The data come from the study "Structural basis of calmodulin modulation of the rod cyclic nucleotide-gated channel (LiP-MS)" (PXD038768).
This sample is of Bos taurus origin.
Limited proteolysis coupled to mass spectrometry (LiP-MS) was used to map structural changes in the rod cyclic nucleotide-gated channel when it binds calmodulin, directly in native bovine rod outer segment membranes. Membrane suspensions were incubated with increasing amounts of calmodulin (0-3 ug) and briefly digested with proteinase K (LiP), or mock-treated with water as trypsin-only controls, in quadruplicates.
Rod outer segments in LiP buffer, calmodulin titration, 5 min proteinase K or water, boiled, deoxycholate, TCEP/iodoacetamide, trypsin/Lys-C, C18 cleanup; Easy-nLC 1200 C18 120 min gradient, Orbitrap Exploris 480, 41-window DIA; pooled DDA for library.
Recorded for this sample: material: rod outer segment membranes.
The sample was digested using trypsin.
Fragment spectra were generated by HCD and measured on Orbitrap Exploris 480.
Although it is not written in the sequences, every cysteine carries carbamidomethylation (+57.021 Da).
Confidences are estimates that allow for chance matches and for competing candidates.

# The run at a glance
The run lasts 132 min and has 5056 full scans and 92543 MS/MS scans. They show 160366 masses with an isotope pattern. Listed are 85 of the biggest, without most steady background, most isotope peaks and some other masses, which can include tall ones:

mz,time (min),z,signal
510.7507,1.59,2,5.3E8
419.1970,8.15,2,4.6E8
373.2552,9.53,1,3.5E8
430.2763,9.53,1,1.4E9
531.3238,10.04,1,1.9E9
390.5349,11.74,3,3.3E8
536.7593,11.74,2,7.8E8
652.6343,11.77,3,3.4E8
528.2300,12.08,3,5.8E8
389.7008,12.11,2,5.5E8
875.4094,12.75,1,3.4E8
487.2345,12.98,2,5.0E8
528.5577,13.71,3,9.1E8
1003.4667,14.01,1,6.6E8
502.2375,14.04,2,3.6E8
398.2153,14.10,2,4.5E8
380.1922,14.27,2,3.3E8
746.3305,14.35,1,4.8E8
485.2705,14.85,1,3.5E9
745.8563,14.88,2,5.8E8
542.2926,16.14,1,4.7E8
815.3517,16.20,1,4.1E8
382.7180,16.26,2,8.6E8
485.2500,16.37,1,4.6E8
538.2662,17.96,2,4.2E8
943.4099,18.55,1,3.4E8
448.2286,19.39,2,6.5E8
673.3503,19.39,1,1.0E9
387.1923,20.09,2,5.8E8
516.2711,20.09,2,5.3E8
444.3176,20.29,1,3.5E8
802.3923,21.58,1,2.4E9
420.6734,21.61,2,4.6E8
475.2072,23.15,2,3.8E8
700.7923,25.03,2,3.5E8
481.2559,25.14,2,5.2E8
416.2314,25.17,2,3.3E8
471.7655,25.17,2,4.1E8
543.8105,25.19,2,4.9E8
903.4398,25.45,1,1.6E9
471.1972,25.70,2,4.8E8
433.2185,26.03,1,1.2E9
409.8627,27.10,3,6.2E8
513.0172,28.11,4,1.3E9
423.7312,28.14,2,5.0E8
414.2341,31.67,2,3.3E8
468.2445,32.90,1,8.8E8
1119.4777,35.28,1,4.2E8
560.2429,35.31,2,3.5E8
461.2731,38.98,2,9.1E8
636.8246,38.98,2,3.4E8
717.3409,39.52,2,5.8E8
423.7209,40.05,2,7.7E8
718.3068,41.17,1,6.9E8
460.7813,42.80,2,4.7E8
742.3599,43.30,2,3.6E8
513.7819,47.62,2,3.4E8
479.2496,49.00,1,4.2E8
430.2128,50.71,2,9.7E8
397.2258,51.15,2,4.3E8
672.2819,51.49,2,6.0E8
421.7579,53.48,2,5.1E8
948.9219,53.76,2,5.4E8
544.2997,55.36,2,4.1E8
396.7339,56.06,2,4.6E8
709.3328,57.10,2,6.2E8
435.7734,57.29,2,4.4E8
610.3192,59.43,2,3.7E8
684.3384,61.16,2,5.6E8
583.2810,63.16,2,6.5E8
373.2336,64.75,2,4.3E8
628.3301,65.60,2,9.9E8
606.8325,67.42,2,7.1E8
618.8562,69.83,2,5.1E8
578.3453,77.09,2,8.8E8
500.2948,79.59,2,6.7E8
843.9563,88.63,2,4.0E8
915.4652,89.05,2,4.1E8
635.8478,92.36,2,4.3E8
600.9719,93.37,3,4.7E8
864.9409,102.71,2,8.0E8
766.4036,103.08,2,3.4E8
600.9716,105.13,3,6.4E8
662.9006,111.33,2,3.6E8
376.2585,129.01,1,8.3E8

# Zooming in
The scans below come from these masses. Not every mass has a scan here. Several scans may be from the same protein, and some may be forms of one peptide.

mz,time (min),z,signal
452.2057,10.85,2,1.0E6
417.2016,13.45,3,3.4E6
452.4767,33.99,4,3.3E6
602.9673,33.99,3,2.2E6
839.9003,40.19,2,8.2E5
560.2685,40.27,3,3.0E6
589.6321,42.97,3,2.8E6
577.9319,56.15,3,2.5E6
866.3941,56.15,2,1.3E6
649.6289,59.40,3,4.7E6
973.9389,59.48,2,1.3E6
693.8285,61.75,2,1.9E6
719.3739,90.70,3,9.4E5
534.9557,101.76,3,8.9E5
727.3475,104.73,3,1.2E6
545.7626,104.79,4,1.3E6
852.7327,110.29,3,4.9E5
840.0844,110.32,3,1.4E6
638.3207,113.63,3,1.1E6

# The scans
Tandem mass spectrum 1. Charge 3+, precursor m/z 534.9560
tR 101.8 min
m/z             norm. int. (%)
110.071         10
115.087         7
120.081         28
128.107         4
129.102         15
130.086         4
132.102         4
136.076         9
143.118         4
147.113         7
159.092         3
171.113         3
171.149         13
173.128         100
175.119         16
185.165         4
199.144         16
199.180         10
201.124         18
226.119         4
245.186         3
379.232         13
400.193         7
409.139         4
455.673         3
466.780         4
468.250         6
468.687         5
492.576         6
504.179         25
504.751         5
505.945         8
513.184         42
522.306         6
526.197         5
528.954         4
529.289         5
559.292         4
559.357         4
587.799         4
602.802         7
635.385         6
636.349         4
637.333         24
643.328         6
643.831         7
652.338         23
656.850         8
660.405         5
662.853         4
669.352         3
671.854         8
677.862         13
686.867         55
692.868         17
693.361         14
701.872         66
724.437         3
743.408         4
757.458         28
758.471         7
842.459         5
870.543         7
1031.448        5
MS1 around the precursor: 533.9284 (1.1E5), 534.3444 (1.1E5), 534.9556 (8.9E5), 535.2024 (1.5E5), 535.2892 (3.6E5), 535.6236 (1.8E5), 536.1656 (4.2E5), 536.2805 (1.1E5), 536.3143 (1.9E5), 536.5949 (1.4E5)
Ranked matches: none found

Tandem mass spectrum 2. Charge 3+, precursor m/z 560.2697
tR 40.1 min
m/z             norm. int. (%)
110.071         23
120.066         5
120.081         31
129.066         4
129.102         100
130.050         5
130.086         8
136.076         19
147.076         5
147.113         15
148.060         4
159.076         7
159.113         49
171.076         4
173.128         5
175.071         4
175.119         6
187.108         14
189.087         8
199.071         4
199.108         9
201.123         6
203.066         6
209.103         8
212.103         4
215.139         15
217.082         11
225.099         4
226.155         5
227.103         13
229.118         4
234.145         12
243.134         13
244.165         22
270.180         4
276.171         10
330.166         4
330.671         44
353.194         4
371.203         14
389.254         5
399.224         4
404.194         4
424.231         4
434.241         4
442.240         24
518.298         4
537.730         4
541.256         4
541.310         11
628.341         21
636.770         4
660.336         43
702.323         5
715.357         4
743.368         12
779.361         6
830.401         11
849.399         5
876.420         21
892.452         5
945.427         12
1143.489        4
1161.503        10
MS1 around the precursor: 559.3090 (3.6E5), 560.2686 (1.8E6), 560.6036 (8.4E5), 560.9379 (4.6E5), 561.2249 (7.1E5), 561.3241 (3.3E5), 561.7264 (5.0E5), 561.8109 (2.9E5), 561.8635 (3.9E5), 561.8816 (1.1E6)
Ranked matches:
1) FKLESEDSDSVAHSK (confidence 0.99)
Identified fragments:
- 110.071: H immonium
- 120.081: F immonium
- 129.102: y1-H2O
- 130.086: y1-NH3
- 147.113: y1
- 234.145: y2
- 276.171: b2
- 330.166: internal-LES
- 353.194: y3-H2O
- 371.203: y3
- 389.254: b3
- 424.231: y4-H2O
- 442.240: y4
- 518.298: b4
- 541.310: y5
- 628.341: y6
- 636.770: y12-H2O++
- 702.323: y13++
- 743.368: y7
- 830.401: y8
- 849.399: b7
- 945.427: y9
- 1143.489: y11-H2O
- 1161.503: y11

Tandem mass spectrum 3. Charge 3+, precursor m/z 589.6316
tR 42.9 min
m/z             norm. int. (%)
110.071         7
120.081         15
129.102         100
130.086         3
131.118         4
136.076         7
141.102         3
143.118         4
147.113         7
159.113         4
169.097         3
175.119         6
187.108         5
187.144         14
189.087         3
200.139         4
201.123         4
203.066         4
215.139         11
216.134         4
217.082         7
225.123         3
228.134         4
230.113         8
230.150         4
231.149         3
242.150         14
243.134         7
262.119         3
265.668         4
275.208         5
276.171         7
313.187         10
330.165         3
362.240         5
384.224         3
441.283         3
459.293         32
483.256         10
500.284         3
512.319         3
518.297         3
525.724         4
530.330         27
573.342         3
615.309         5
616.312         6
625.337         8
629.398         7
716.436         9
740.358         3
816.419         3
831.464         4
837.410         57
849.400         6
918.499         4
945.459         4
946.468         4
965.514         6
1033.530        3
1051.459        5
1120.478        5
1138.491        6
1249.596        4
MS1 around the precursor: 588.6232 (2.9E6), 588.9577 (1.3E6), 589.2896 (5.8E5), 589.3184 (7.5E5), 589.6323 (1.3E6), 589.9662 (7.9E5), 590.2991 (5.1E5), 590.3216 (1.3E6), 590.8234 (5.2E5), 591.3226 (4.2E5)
Ranked matches:
1) FKLESEDSDSVAPSKK (confidence 0.99)
Identified fragments:
- 120.081: F immonium
- 129.102: y1-H2O
- 130.086: y1-NH3
- 147.113: y1
- 230.150: y4++
- 265.668: y5++
- 275.208: y2
- 276.171: b2
- 313.187: internal-PSK
- 330.165: internal-LES
- 362.240: y3
- 384.224: internal-APSK
- 441.283: y4-H2O
- 459.293: y4
- 500.284: b4-H2O
- 512.319: y5-H2O
- 518.297: b4
- 530.330: y5
- 629.398: y6
- 716.436: y7
- 831.464: y8
- 849.400: b7
- 1051.459: b9
- 1120.478: b10-H2O
- 1138.491: b10
- 1249.596: y12

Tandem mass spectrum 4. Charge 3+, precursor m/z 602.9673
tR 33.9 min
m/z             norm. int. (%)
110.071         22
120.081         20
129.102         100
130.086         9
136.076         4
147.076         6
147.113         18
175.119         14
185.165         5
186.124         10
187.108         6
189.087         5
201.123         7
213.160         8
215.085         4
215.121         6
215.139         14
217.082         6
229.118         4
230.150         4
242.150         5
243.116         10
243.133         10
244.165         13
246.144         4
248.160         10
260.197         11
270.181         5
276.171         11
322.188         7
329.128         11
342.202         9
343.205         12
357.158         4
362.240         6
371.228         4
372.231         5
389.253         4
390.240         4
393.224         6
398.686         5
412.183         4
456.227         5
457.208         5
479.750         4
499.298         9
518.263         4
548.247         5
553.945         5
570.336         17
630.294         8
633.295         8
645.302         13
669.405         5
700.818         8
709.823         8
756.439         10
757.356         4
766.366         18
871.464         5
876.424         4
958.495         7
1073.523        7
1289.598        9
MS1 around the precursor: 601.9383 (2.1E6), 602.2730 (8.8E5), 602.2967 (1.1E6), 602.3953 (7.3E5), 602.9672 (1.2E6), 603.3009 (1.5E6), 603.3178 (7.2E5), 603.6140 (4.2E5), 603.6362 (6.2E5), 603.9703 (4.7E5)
Compared with scan 2, the neutral mass is about 128.09 Da heavier. Shared peaks include scan 2's b2, b3 and y1. Shifted by that mass: scan 2's y2 to 362.240 (y3 here), y3 to 499.298 (y4 here), y4 to 570.336 (y5 here), y5 to 669.405 (y6 here), y6 to 756.439 (y7 here).
Ranked matches:
1) FKLESEDSDSVAHSKK (confidence 0.99)
Identified fragments:
- 110.071: H immonium
- 120.081: F immonium
- 129.102: y1-H2O
- 130.086: y1-NH3
- 147.113: y1
- 186.124: b3-H2O++
- 276.171: b2
- 362.240: y3
- 371.228: internal-KLE
- 372.231: b3-NH3
- 389.253: b3
- 479.750: y9++
- 499.298: y4
- 553.945: y15+++
- 570.336: y5
- 645.302: y12++
- 669.405: y6
- 700.818: y13-H2O++
- 709.823: y13++
- 756.439: y7
- 757.356: y14-H2O++
- 766.366: y14++
- 871.464: y8
- 958.495: y9
- 1073.523: y10
- 1289.598: y12

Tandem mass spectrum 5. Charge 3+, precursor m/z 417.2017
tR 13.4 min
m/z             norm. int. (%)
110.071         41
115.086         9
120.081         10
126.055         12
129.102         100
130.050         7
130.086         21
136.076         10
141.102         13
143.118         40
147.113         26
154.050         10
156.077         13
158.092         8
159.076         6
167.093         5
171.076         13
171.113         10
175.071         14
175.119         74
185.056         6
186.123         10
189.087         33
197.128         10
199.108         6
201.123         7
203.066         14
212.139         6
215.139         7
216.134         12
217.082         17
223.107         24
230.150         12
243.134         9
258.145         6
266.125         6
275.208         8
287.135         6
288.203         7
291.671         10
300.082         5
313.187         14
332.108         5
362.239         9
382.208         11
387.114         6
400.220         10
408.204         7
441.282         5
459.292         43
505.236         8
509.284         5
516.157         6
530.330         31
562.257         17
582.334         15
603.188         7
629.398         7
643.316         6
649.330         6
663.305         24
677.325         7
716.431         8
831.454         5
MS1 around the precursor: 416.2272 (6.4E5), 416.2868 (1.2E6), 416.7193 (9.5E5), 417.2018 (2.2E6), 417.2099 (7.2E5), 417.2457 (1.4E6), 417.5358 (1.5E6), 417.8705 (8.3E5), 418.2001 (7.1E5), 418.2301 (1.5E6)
Relative to scan 3, the neutral mass is about 517.29 Da lighter. Recurring here: that scan's y2, y3, y4, y4++, y5, y6, y7 and y8. Shifted by that mass: that scan's b7 to 332.108 (b3 here).
Ranked matches:
1) SEDSDSVAPSKK (confidence 0.99)
Identified fragments:
- 129.102: y1-H2O
- 130.086: y1-NH3
- 147.113: y1
- 189.087: a2
- 217.082: b2
- 230.150: y4++
- 258.145: internal-SVA
- 275.208: y2
- 313.187: internal-PSK
- 332.108: b3
- 362.239: y3
- 441.282: y4-H2O
- 459.292: y4
- 516.157: b5-H2O
- 530.330: y5
- 603.188: b6-H2O
- 629.398: y6
- 716.431: y7
- 831.454: y8

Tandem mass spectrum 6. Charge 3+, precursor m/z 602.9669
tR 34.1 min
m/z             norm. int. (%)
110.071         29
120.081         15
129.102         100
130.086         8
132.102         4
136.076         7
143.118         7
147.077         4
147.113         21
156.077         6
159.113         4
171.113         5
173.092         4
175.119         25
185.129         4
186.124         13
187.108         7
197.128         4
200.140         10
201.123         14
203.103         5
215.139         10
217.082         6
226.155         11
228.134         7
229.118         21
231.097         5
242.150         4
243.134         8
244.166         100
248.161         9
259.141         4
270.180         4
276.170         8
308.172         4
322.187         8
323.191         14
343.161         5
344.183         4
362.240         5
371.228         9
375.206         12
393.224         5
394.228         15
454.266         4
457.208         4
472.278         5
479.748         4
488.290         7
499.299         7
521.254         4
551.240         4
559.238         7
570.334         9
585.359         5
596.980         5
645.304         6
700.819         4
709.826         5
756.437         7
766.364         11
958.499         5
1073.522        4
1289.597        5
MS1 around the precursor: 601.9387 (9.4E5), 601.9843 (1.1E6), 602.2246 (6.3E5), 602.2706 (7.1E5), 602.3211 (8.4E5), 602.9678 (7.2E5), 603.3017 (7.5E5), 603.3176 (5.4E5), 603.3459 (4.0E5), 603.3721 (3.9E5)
The same precursor as scan 4 and at about the same time. The peaks in common include scan 4's y7, y9, y9++, y10, y12, y12++, y13++ and y14++.
Ranked matches:
1) FKLESEDSDSVAHSKK (confidence 0.99)
Identified fragments:
- 110.071: H immonium
- 120.081: F immonium
- 129.102: y1-H2O
- 130.086: y1-NH3
- 147.113: y1
- 186.124: b3-H2O++
- 259.141: b2-NH3
- 276.170: b2
- 308.172: internal-VAH
- 362.240: y3
- 371.228: internal-KLE
- 479.748: y9++
- 499.299: y4
- 570.334: y5
- 645.304: y12++
- 700.819: y13-H2O++
- 709.826: y13++
- 756.437: y7
- 766.364: y14++
- 958.499: y9
- 1073.522: y10
- 1289.597: y12

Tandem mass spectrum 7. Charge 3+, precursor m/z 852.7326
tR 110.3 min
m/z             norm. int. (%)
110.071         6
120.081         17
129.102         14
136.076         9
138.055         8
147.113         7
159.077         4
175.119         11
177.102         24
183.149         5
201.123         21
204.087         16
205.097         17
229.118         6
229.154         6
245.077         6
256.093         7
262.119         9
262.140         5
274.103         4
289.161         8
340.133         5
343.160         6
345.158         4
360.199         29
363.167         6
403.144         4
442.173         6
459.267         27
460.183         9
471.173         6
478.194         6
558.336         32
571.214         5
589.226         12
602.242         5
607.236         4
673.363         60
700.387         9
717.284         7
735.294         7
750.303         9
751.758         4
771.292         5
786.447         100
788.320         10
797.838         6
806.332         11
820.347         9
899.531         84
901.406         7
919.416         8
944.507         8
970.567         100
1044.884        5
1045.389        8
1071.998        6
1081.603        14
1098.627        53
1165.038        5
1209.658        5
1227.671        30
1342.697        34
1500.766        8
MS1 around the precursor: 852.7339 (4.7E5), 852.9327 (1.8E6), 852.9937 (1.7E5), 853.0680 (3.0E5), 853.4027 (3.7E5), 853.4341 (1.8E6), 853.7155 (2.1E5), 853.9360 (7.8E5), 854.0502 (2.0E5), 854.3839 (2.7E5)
Ranked matches:
1) DINAYNGEEPTEKLPFPIIDDK and a calcium ion in place of two protons (+37.947 Da), position not fixed by the fragments (confidence 0.40)
Identified fragments:
- 120.081: F immonium
- 129.102: y1-H2O
- 136.076: Y immonium
- 147.113: y1
- 201.123: a2
- 229.118: b2
- 262.140: y2
- 343.160: b3
- 700.387: y6
- 750.303: b13++
- 797.838: b14-H2O++
- 944.507: y8
- 1071.998: y18++

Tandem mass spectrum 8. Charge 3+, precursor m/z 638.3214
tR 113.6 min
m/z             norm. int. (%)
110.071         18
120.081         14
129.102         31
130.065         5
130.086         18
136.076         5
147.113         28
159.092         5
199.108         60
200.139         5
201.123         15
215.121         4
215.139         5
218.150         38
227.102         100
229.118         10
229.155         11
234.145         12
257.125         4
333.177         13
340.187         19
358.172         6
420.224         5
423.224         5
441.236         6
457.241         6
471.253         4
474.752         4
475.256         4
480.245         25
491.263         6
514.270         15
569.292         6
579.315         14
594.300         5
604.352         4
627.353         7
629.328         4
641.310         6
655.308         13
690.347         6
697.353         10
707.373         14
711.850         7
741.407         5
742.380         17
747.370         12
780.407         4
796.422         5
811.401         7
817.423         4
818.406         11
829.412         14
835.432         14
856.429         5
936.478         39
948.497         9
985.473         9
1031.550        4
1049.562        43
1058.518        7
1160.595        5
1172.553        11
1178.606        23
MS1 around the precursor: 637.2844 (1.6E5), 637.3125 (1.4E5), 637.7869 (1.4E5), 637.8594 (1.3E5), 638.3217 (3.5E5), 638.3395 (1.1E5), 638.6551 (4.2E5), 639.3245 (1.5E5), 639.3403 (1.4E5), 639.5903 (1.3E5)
Ranked matches:
1) M[Oxidation]IALSID[Dehydrated]SVEDHLAWSK (confidence 0.50)
2) M[Oxidation]IALS[Dehydrated]IDSVEDHLAWSK (confidence 0.25)
3) M[Oxidation]IALSIDS[Dehydrated]VEDHLAWSK (confidence 0.10)
Same sequence; the site is what is uncertain.
Identified fragments (top candidate):
- 110.071: H immonium
- 129.102: y1-H2O
- 130.086: y1-NH3
- 147.113: y1
- 159.092: W immonium
- 234.145: y2
- 420.224: y3
- 491.263: y4
- 514.270: b5-H2O
- 627.353: b6-H2O
- 655.308: b12++
- 711.850: b13++
- 741.407: y6
- 742.380: b7
- 747.370: b14++
- 811.401: b8-H2O
- 818.406: y15-NH3++
- 829.412: b8
- 856.429: y7
- 985.473: y8
- 1172.553: b11

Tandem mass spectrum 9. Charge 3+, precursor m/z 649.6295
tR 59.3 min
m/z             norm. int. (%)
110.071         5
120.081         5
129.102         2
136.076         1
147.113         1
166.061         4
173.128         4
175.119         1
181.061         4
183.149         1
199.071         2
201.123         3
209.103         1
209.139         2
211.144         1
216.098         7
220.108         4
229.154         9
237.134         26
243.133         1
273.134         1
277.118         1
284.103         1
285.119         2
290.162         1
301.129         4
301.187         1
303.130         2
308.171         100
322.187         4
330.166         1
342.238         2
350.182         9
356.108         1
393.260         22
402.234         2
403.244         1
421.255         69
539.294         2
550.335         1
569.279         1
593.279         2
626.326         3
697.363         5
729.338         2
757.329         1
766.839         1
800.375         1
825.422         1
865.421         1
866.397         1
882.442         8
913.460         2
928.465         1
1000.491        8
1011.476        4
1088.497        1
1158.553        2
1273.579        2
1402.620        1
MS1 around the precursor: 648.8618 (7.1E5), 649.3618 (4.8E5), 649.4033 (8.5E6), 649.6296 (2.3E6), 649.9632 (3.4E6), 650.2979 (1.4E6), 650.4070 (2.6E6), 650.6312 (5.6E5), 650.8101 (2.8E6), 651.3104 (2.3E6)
Ranked matches:
1) SQSLEEDFEGQASHTGPK (confidence 0.99)
Identified fragments:
- 110.071: H immonium
- 120.081: F immonium
- 129.102: y1-H2O
- 147.113: y1
- 199.071: b2-NH3
- 216.098: b2
- 285.119: b3-H2O
- 301.187: y3
- 303.130: b3
- 402.234: y4
- 539.294: y5
- 626.326: y6
- 697.363: y7
- 757.329: y14-H2O++
- 825.422: y8
- 865.421: y9-NH3
- 866.397: y16++
- 882.442: y9
- 1011.476: y10
- 1158.553: y11
- 1273.579: y12
- 1402.620: y13

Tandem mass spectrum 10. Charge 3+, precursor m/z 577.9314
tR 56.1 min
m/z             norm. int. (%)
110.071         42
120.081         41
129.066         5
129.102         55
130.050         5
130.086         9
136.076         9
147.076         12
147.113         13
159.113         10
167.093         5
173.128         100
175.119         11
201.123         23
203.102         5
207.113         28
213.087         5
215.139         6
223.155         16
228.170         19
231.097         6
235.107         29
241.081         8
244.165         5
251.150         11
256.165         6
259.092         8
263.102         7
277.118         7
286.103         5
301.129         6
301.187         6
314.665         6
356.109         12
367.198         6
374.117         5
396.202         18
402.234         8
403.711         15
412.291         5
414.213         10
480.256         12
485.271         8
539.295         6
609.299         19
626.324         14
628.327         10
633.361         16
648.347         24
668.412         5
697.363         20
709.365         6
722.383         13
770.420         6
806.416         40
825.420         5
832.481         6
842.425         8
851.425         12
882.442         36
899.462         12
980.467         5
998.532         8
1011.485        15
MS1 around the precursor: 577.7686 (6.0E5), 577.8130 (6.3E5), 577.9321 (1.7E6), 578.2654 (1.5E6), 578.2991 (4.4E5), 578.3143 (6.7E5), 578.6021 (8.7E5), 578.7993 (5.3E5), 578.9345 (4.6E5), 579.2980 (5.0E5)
Against scan 9, the neutral mass is about 215.09 Da lighter. Shared peaks include scan 9's y3, y4, y5, y6, y7, y8, y9 and y10.
Ranked matches:
1) SLEEDFEGQASHTGPK (confidence 0.99)
Identified fragments:
- 110.071: H immonium
- 120.081: F immonium
- 129.102: y1-H2O
- 130.086: y1-NH3
- 147.113: y1
- 173.128: a2
- 201.123: b2
- 244.165: y2
- 301.187: y3
- 356.109: internal-EED-H2O
- 374.117: internal-EED
- 402.234: y4
- 539.295: y5
- 609.299: y6-NH3
- 626.324: y6
- 697.363: y7
- 825.420: y8
- 882.442: y9
- 1011.485: y10
Apparently also in the isolation window: SSEEIESAFR (2+, m/z 577.77): y1 175.119, y4 480.256, y6 722.383, y7 851.425, y8 980.467

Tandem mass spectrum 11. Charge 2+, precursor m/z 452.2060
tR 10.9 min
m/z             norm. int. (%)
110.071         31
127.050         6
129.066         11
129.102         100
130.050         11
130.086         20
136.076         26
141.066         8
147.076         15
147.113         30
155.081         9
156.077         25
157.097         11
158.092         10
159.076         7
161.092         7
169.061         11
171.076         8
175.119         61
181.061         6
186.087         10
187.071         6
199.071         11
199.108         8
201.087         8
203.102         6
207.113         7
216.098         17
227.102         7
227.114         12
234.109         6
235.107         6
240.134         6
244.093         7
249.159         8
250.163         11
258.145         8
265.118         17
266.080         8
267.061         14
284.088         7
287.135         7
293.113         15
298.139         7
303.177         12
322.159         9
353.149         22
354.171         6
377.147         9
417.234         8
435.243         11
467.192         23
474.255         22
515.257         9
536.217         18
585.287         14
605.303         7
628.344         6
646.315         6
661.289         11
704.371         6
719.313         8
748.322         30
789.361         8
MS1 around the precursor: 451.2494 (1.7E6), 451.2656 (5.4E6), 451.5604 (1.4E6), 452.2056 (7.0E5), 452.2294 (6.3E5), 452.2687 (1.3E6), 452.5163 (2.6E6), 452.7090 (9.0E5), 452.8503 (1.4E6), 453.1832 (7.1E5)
Ranked matches:
1) NGEEPTEK (confidence 0.70)
Identified fragments:
- 129.102: y1-H2O
- 130.086: y1-NH3
- 147.113: y1
- 258.145: y2-H2O
- 284.088: b3-NH3
- 474.255: y4
- 585.287: y5-H2O
- 789.361: y7

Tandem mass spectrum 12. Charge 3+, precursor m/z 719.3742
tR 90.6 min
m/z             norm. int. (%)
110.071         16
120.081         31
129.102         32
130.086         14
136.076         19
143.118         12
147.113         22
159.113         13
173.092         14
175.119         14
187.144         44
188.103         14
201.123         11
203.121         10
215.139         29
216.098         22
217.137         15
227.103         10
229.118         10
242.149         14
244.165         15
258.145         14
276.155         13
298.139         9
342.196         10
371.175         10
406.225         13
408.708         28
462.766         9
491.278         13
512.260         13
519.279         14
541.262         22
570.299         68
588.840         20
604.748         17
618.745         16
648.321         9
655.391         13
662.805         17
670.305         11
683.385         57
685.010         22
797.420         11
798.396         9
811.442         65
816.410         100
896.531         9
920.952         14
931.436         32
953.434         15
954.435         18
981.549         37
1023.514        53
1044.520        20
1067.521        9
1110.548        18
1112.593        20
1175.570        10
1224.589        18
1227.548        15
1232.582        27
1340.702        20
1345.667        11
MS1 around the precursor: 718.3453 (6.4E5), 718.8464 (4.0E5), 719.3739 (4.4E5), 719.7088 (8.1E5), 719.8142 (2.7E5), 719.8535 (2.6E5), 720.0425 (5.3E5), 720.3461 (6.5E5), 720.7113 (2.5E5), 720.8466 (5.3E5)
Ranked matches:
1) NRDLAIQLGMLDPAEKDEK (confidence 0.99)
Identified fragments:
- 129.102: y1-H2O
- 130.086: y1-NH3
- 147.113: y1
- 201.123: internal-DL-CO
- 229.118: internal-DL
- 242.149: internal-IQ
- 258.145: y2-H2O
- 276.155: y2
- 298.139: internal-PAE
- 342.196: b6++
- 406.225: b7++
- 408.708: y7++
- 462.766: b8++
- 491.278: b9++
- 519.279: y4
- 541.262: internal-PAEKD
- 570.299: b5
- 648.321: y5
- 655.391: a6
- 670.305: internal-PAEKDE
- 683.385: b6
- 798.396: y7-H2O
- 811.442: b7
- 816.410: y7
- 931.436: y8
- 981.549: b9
- 1044.520: y9
- 1112.593: b10
- 1175.570: y10
- 1232.582: y11
- 1340.702: b12
- 1345.667: y12
Apparently also in the isolation window: NTNSPEFDQLFK (2+, m/z 720.34): b2 216.098, y6 797.420, y8 1023.514, y9 1110.548, y10 1224.589

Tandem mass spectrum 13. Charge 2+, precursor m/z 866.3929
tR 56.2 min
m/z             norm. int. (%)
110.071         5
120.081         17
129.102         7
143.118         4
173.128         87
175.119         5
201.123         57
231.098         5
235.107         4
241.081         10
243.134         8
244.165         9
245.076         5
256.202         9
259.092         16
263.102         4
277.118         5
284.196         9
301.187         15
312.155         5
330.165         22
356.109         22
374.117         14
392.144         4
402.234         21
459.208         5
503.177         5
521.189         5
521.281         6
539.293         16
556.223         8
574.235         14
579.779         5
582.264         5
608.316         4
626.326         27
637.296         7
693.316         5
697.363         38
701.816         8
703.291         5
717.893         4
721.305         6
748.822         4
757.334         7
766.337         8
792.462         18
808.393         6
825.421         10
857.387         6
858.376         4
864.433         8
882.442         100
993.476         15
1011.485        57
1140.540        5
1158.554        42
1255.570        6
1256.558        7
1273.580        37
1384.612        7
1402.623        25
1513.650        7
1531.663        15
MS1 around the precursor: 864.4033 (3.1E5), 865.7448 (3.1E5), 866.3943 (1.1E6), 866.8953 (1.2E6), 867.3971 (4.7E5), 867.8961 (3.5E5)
Same neutral mass as scan 10, at another charge and at about the same time. Recurring here: scan 10's y3, y4, y5, y6, y7, y8, y9 and y10.
Ranked matches:
1) SLEEDFEGQASHTGPK (confidence 0.99)
Identified fragments:
- 110.071: H immonium
- 120.081: F immonium
- 129.102: y1-H2O
- 173.128: a2
- 201.123: b2
- 231.098: internal-EE-CO
- 235.107: internal-DF-CO
- 241.081: internal-EE-H2O
- 243.134: internal-LE
- 244.165: y2
- 245.076: internal-ED
- 259.092: internal-EE
- 263.102: internal-DF
- 277.118: internal-FE
- 301.187: y3
- 312.155: b3-H2O
- 330.165: b3
- 356.109: internal-EED-H2O
- 374.117: internal-EED
- 392.144: internal-EDF
- 402.234: y4
- 459.208: b4
- 521.189: internal-EEDF
- 521.281: y5-H2O
- 539.293: y5
- 556.223: b5-H2O
- 574.235: b5
- 579.779: y11++
- 608.316: y6-H2O
- 626.326: y6
- 637.296: y12++
- 697.363: y7
- 701.816: y13++
- 703.291: b6-H2O
- 721.305: b6
- 757.334: y14-H2O++
- 766.337: y14++
- 808.393: y8-NH3
- 825.421: y8
- 857.387: precursor-H2O++
- 864.433: y9-H2O
- 882.442: y9
- 993.476: y10-H2O
- 1011.485: y10
- 1140.540: y11-H2O
- 1158.554: y11
- 1255.570: y12-H2O
- 1256.558: y12-NH3
- 1273.580: y12
- 1384.612: y13-H2O
- 1402.623: y13
- 1513.650: y14-H2O
- 1531.663: y14

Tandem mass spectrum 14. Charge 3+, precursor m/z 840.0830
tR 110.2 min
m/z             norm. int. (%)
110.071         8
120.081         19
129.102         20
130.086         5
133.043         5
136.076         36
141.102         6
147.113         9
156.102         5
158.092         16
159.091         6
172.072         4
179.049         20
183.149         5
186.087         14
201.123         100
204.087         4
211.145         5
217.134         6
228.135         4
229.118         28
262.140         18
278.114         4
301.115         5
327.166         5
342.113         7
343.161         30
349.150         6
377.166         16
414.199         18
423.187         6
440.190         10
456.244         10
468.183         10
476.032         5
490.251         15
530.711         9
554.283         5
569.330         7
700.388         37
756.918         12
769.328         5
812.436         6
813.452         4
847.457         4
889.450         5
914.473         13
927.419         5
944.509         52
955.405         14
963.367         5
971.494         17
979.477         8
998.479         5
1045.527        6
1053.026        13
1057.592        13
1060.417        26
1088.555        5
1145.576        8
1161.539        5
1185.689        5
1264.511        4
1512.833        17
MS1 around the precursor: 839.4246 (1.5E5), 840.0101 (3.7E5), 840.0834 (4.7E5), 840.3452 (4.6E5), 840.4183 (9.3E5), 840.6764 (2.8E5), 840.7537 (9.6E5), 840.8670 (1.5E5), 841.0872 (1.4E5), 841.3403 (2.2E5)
Ranked matches:
1) DINAYNGEEPTEKLPFPIIDDK (confidence 0.99)
Identified fragments:
- 120.081: F immonium
- 129.102: y1-H2O
- 130.086: y1-NH3
- 136.076: Y immonium
- 147.113: y1
- 158.092: internal-NA-CO
- 172.072: internal-NG
- 183.149: internal-LP-CO
- 186.087: internal-NA
- 201.123: a2
- 211.145: internal-LP
- 228.135: internal-IN
- 229.118: b2
- 262.140: y2
- 278.114: internal-YN
- 301.115: internal-NGE
- 343.161: b3
- 349.150: internal-NAY
- 377.166: y3
- 414.199: b4
- 456.244: internal-PTEK
- 490.251: y4
- 554.283: internal-PIIDD
- 569.330: internal-PTEKL
- 700.388: y6
- 756.918: y13++
- 812.436: y14-H2O++
- 847.457: y7
- 914.473: y16++
- 944.509: y8
- 971.494: y17++
- 1053.026: y18++
- 1057.592: y9
- 1145.576: y20++
- 1185.689: y10
- 1512.833: y13

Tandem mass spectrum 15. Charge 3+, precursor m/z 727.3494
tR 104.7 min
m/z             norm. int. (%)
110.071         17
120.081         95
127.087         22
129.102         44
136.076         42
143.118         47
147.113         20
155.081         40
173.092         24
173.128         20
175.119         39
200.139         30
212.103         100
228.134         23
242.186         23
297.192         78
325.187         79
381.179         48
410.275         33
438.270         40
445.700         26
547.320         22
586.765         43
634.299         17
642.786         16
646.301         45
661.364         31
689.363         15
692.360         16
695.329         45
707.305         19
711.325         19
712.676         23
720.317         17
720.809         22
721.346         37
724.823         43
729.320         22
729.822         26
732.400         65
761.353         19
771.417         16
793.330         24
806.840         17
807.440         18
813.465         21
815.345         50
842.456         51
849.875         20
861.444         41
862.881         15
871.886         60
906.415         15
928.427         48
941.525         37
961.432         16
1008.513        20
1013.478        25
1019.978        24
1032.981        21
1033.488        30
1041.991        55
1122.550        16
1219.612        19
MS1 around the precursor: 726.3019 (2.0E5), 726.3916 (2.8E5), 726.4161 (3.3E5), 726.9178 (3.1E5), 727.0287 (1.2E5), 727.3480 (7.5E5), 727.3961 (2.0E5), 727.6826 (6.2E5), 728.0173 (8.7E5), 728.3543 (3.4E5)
Ranked matches:
1) PGGLLLGDEAPNFEANTTIGR and a calcium ion in place of two protons (+37.947 Da), position not fixed by the fragments (confidence 0.90)
Identified fragments:
- 120.081: F immonium
- 127.087: a2
- 155.081: b2
- 175.119: y1
- 212.103: b3
- 228.134: internal-GGL
- 297.192: a4
- 325.187: b4
- 410.275: a5
- 438.270: b5
- 547.320: y5
- 661.364: y6
- 721.346: precursor-H2O+++
- 732.400: y7
- 761.353: b8
- 815.345: y15++
- 861.444: y8
- 862.881: y16-H2O++
- 871.886: y16++
- 928.427: y17++
- 961.432: b10
- 1008.513: y9
- 1013.478: y19++
- 1032.981: y20-H2O++
- 1033.488: y20-NH3++
- 1041.991: y20++
- 1122.550: y10
- 1219.612: y11

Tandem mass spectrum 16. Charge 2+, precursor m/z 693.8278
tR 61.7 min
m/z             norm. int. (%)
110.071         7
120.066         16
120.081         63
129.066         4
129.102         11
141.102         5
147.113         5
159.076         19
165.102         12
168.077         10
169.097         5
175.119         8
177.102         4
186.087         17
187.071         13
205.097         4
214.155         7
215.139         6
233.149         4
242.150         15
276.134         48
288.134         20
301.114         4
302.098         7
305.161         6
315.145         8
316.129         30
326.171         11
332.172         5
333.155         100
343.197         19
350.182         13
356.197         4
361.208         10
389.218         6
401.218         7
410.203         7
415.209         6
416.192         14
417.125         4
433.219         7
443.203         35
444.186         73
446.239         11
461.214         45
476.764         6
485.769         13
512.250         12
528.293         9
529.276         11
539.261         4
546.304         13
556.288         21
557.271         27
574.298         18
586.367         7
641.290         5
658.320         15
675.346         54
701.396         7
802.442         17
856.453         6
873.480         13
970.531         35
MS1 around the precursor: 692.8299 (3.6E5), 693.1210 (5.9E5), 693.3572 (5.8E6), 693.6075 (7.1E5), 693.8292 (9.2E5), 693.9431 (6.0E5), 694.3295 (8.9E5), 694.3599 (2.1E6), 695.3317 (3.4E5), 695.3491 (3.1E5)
Ranked matches:
1) DADDPATDNALLR (confidence 0.90)
Identified fragments:
- 159.076: a2
- 175.119: y1
- 187.071: b2
- 302.098: b3
- 417.125: b4
- 476.764: y9-H2O++
- 485.769: y9++
- 586.367: y5
- 701.396: y6
- 802.442: y7
- 856.453: y8-NH3
- 873.480: y8
- 970.531: y9

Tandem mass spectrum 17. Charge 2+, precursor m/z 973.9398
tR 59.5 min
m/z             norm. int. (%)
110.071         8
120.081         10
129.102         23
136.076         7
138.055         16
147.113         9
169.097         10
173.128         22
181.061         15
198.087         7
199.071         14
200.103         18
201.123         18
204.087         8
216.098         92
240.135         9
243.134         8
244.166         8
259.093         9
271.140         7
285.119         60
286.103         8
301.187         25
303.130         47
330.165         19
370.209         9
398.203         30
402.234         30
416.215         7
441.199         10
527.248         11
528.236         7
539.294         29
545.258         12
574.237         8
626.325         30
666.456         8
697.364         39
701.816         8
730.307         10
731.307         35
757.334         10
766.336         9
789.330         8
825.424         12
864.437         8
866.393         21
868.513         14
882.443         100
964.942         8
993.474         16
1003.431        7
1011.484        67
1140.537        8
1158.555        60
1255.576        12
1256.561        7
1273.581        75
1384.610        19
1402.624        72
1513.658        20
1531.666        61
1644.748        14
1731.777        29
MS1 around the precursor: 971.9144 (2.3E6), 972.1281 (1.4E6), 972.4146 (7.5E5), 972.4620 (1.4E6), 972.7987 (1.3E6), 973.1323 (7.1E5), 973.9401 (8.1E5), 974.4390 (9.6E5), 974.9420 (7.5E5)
The same neutral mass as scan 9, in a different charge state and at about the same time. Shared peaks include that scan's y7, y8, y9, y10, y11, y12, y13 and y16++.
Ranked matches:
1) SQSLEEDFEGQASHTGPK (confidence 0.99)
Identified fragments:
- 110.071: H immonium
- 120.081: F immonium
- 129.102: y1-H2O
- 147.113: y1
- 173.128: internal-SL-CO
- 198.087: b2-H2O
- 199.071: b2-NH3
- 200.103: internal-QA
- 201.123: internal-SL
- 216.098: b2
- 243.134: internal-LE
- 244.166: y2
- 259.093: internal-EE
- 285.119: b3-H2O
- 286.103: b3-NH3
- 301.187: y3
- 303.130: b3
- 330.165: internal-SLE
- 398.203: b4-H2O
- 402.234: y4
- 416.215: b4
- 527.248: b5-H2O
- 539.294: y5
- 545.258: b5
- 626.325: y6
- 697.364: y7
- 701.816: y13++
- 757.334: y14-H2O++
- 766.336: y14++
- 789.330: b7
- 825.424: y8
- 864.437: y9-H2O
- 866.393: y16++
- 882.443: y9
- 964.942: precursor-H2O++
- 993.474: y10-H2O
- 1011.484: y10
- 1140.537: y11-H2O
- 1158.555: y11
- 1255.576: y12-H2O
- 1256.561: y12-NH3
- 1273.581: y12
- 1384.610: y13-H2O
- 1402.624: y13
- 1513.658: y14-H2O
- 1531.666: y14
- 1644.748: y15
- 1731.777: y16

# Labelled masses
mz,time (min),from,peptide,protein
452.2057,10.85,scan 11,NGEEPTEK (uncertain),"PRDX6, if the peptide is right"
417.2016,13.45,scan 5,SEDSDSVAPSKK,a variant or close relative of PDC
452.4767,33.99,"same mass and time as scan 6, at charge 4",FKLESEDSDSVAHSKK,PDC
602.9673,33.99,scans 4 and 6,FKLESEDSDSVAHSKK,PDC
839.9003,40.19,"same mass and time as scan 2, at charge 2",FKLESEDSDSVAHSK,PDC
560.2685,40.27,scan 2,FKLESEDSDSVAHSK,PDC
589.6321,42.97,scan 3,FKLESEDSDSVAPSKK,a variant or close relative of PDC
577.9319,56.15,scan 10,SLEEDFEGQASHTGPK,PDC
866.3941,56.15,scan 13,SLEEDFEGQASHTGPK,PDC
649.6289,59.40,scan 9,SQSLEEDFEGQASHTGPK,PDC
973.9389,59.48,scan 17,SQSLEEDFEGQASHTGPK,PDC
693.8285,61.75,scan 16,DADDPATDNALLR,CDH13
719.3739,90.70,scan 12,NRDLAIQLGMLDPAEKDEK,PRDX6
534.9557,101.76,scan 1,unknown,-
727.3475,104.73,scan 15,"PGGLLLGDEAPNFEANTTIGR and a calcium ion in place of two protons (+37.947 Da), position not fixed by the fragments",PRDX6
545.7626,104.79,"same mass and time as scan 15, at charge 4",PGGLLLGDEAPNFEANTTIGR with a calcium ion in place of two protons (+37.947 Da); the site is not settled,PRDX6
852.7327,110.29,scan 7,DINAYNGEEPTEKLPFPIIDDK with a calcium ion in place of two protons (+37.947 Da) (unlocalised) (only a guess),"PRDX6, if the peptide is right"
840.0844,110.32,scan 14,DINAYNGEEPTEKLPFPIIDDK,PRDX6
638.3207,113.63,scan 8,M[Oxidation]IALSID[Dehydrated]SVEDHLAWSK (site uncertain),PRDX6

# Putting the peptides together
- Scans 2, 3, 4, 5, 6, 9, 10, 13 and 17: 6 peptides of Phosducin (PDC, P19632) or of its close relatives.
- Scans 8, 12, 14 and 15: 4 peptides of Peroxiredoxin-6 (PRDX6, O77834). These scans cover residues 2-22 and 68-125 of its 224 residues. Scans 7 and 11 may belong here too.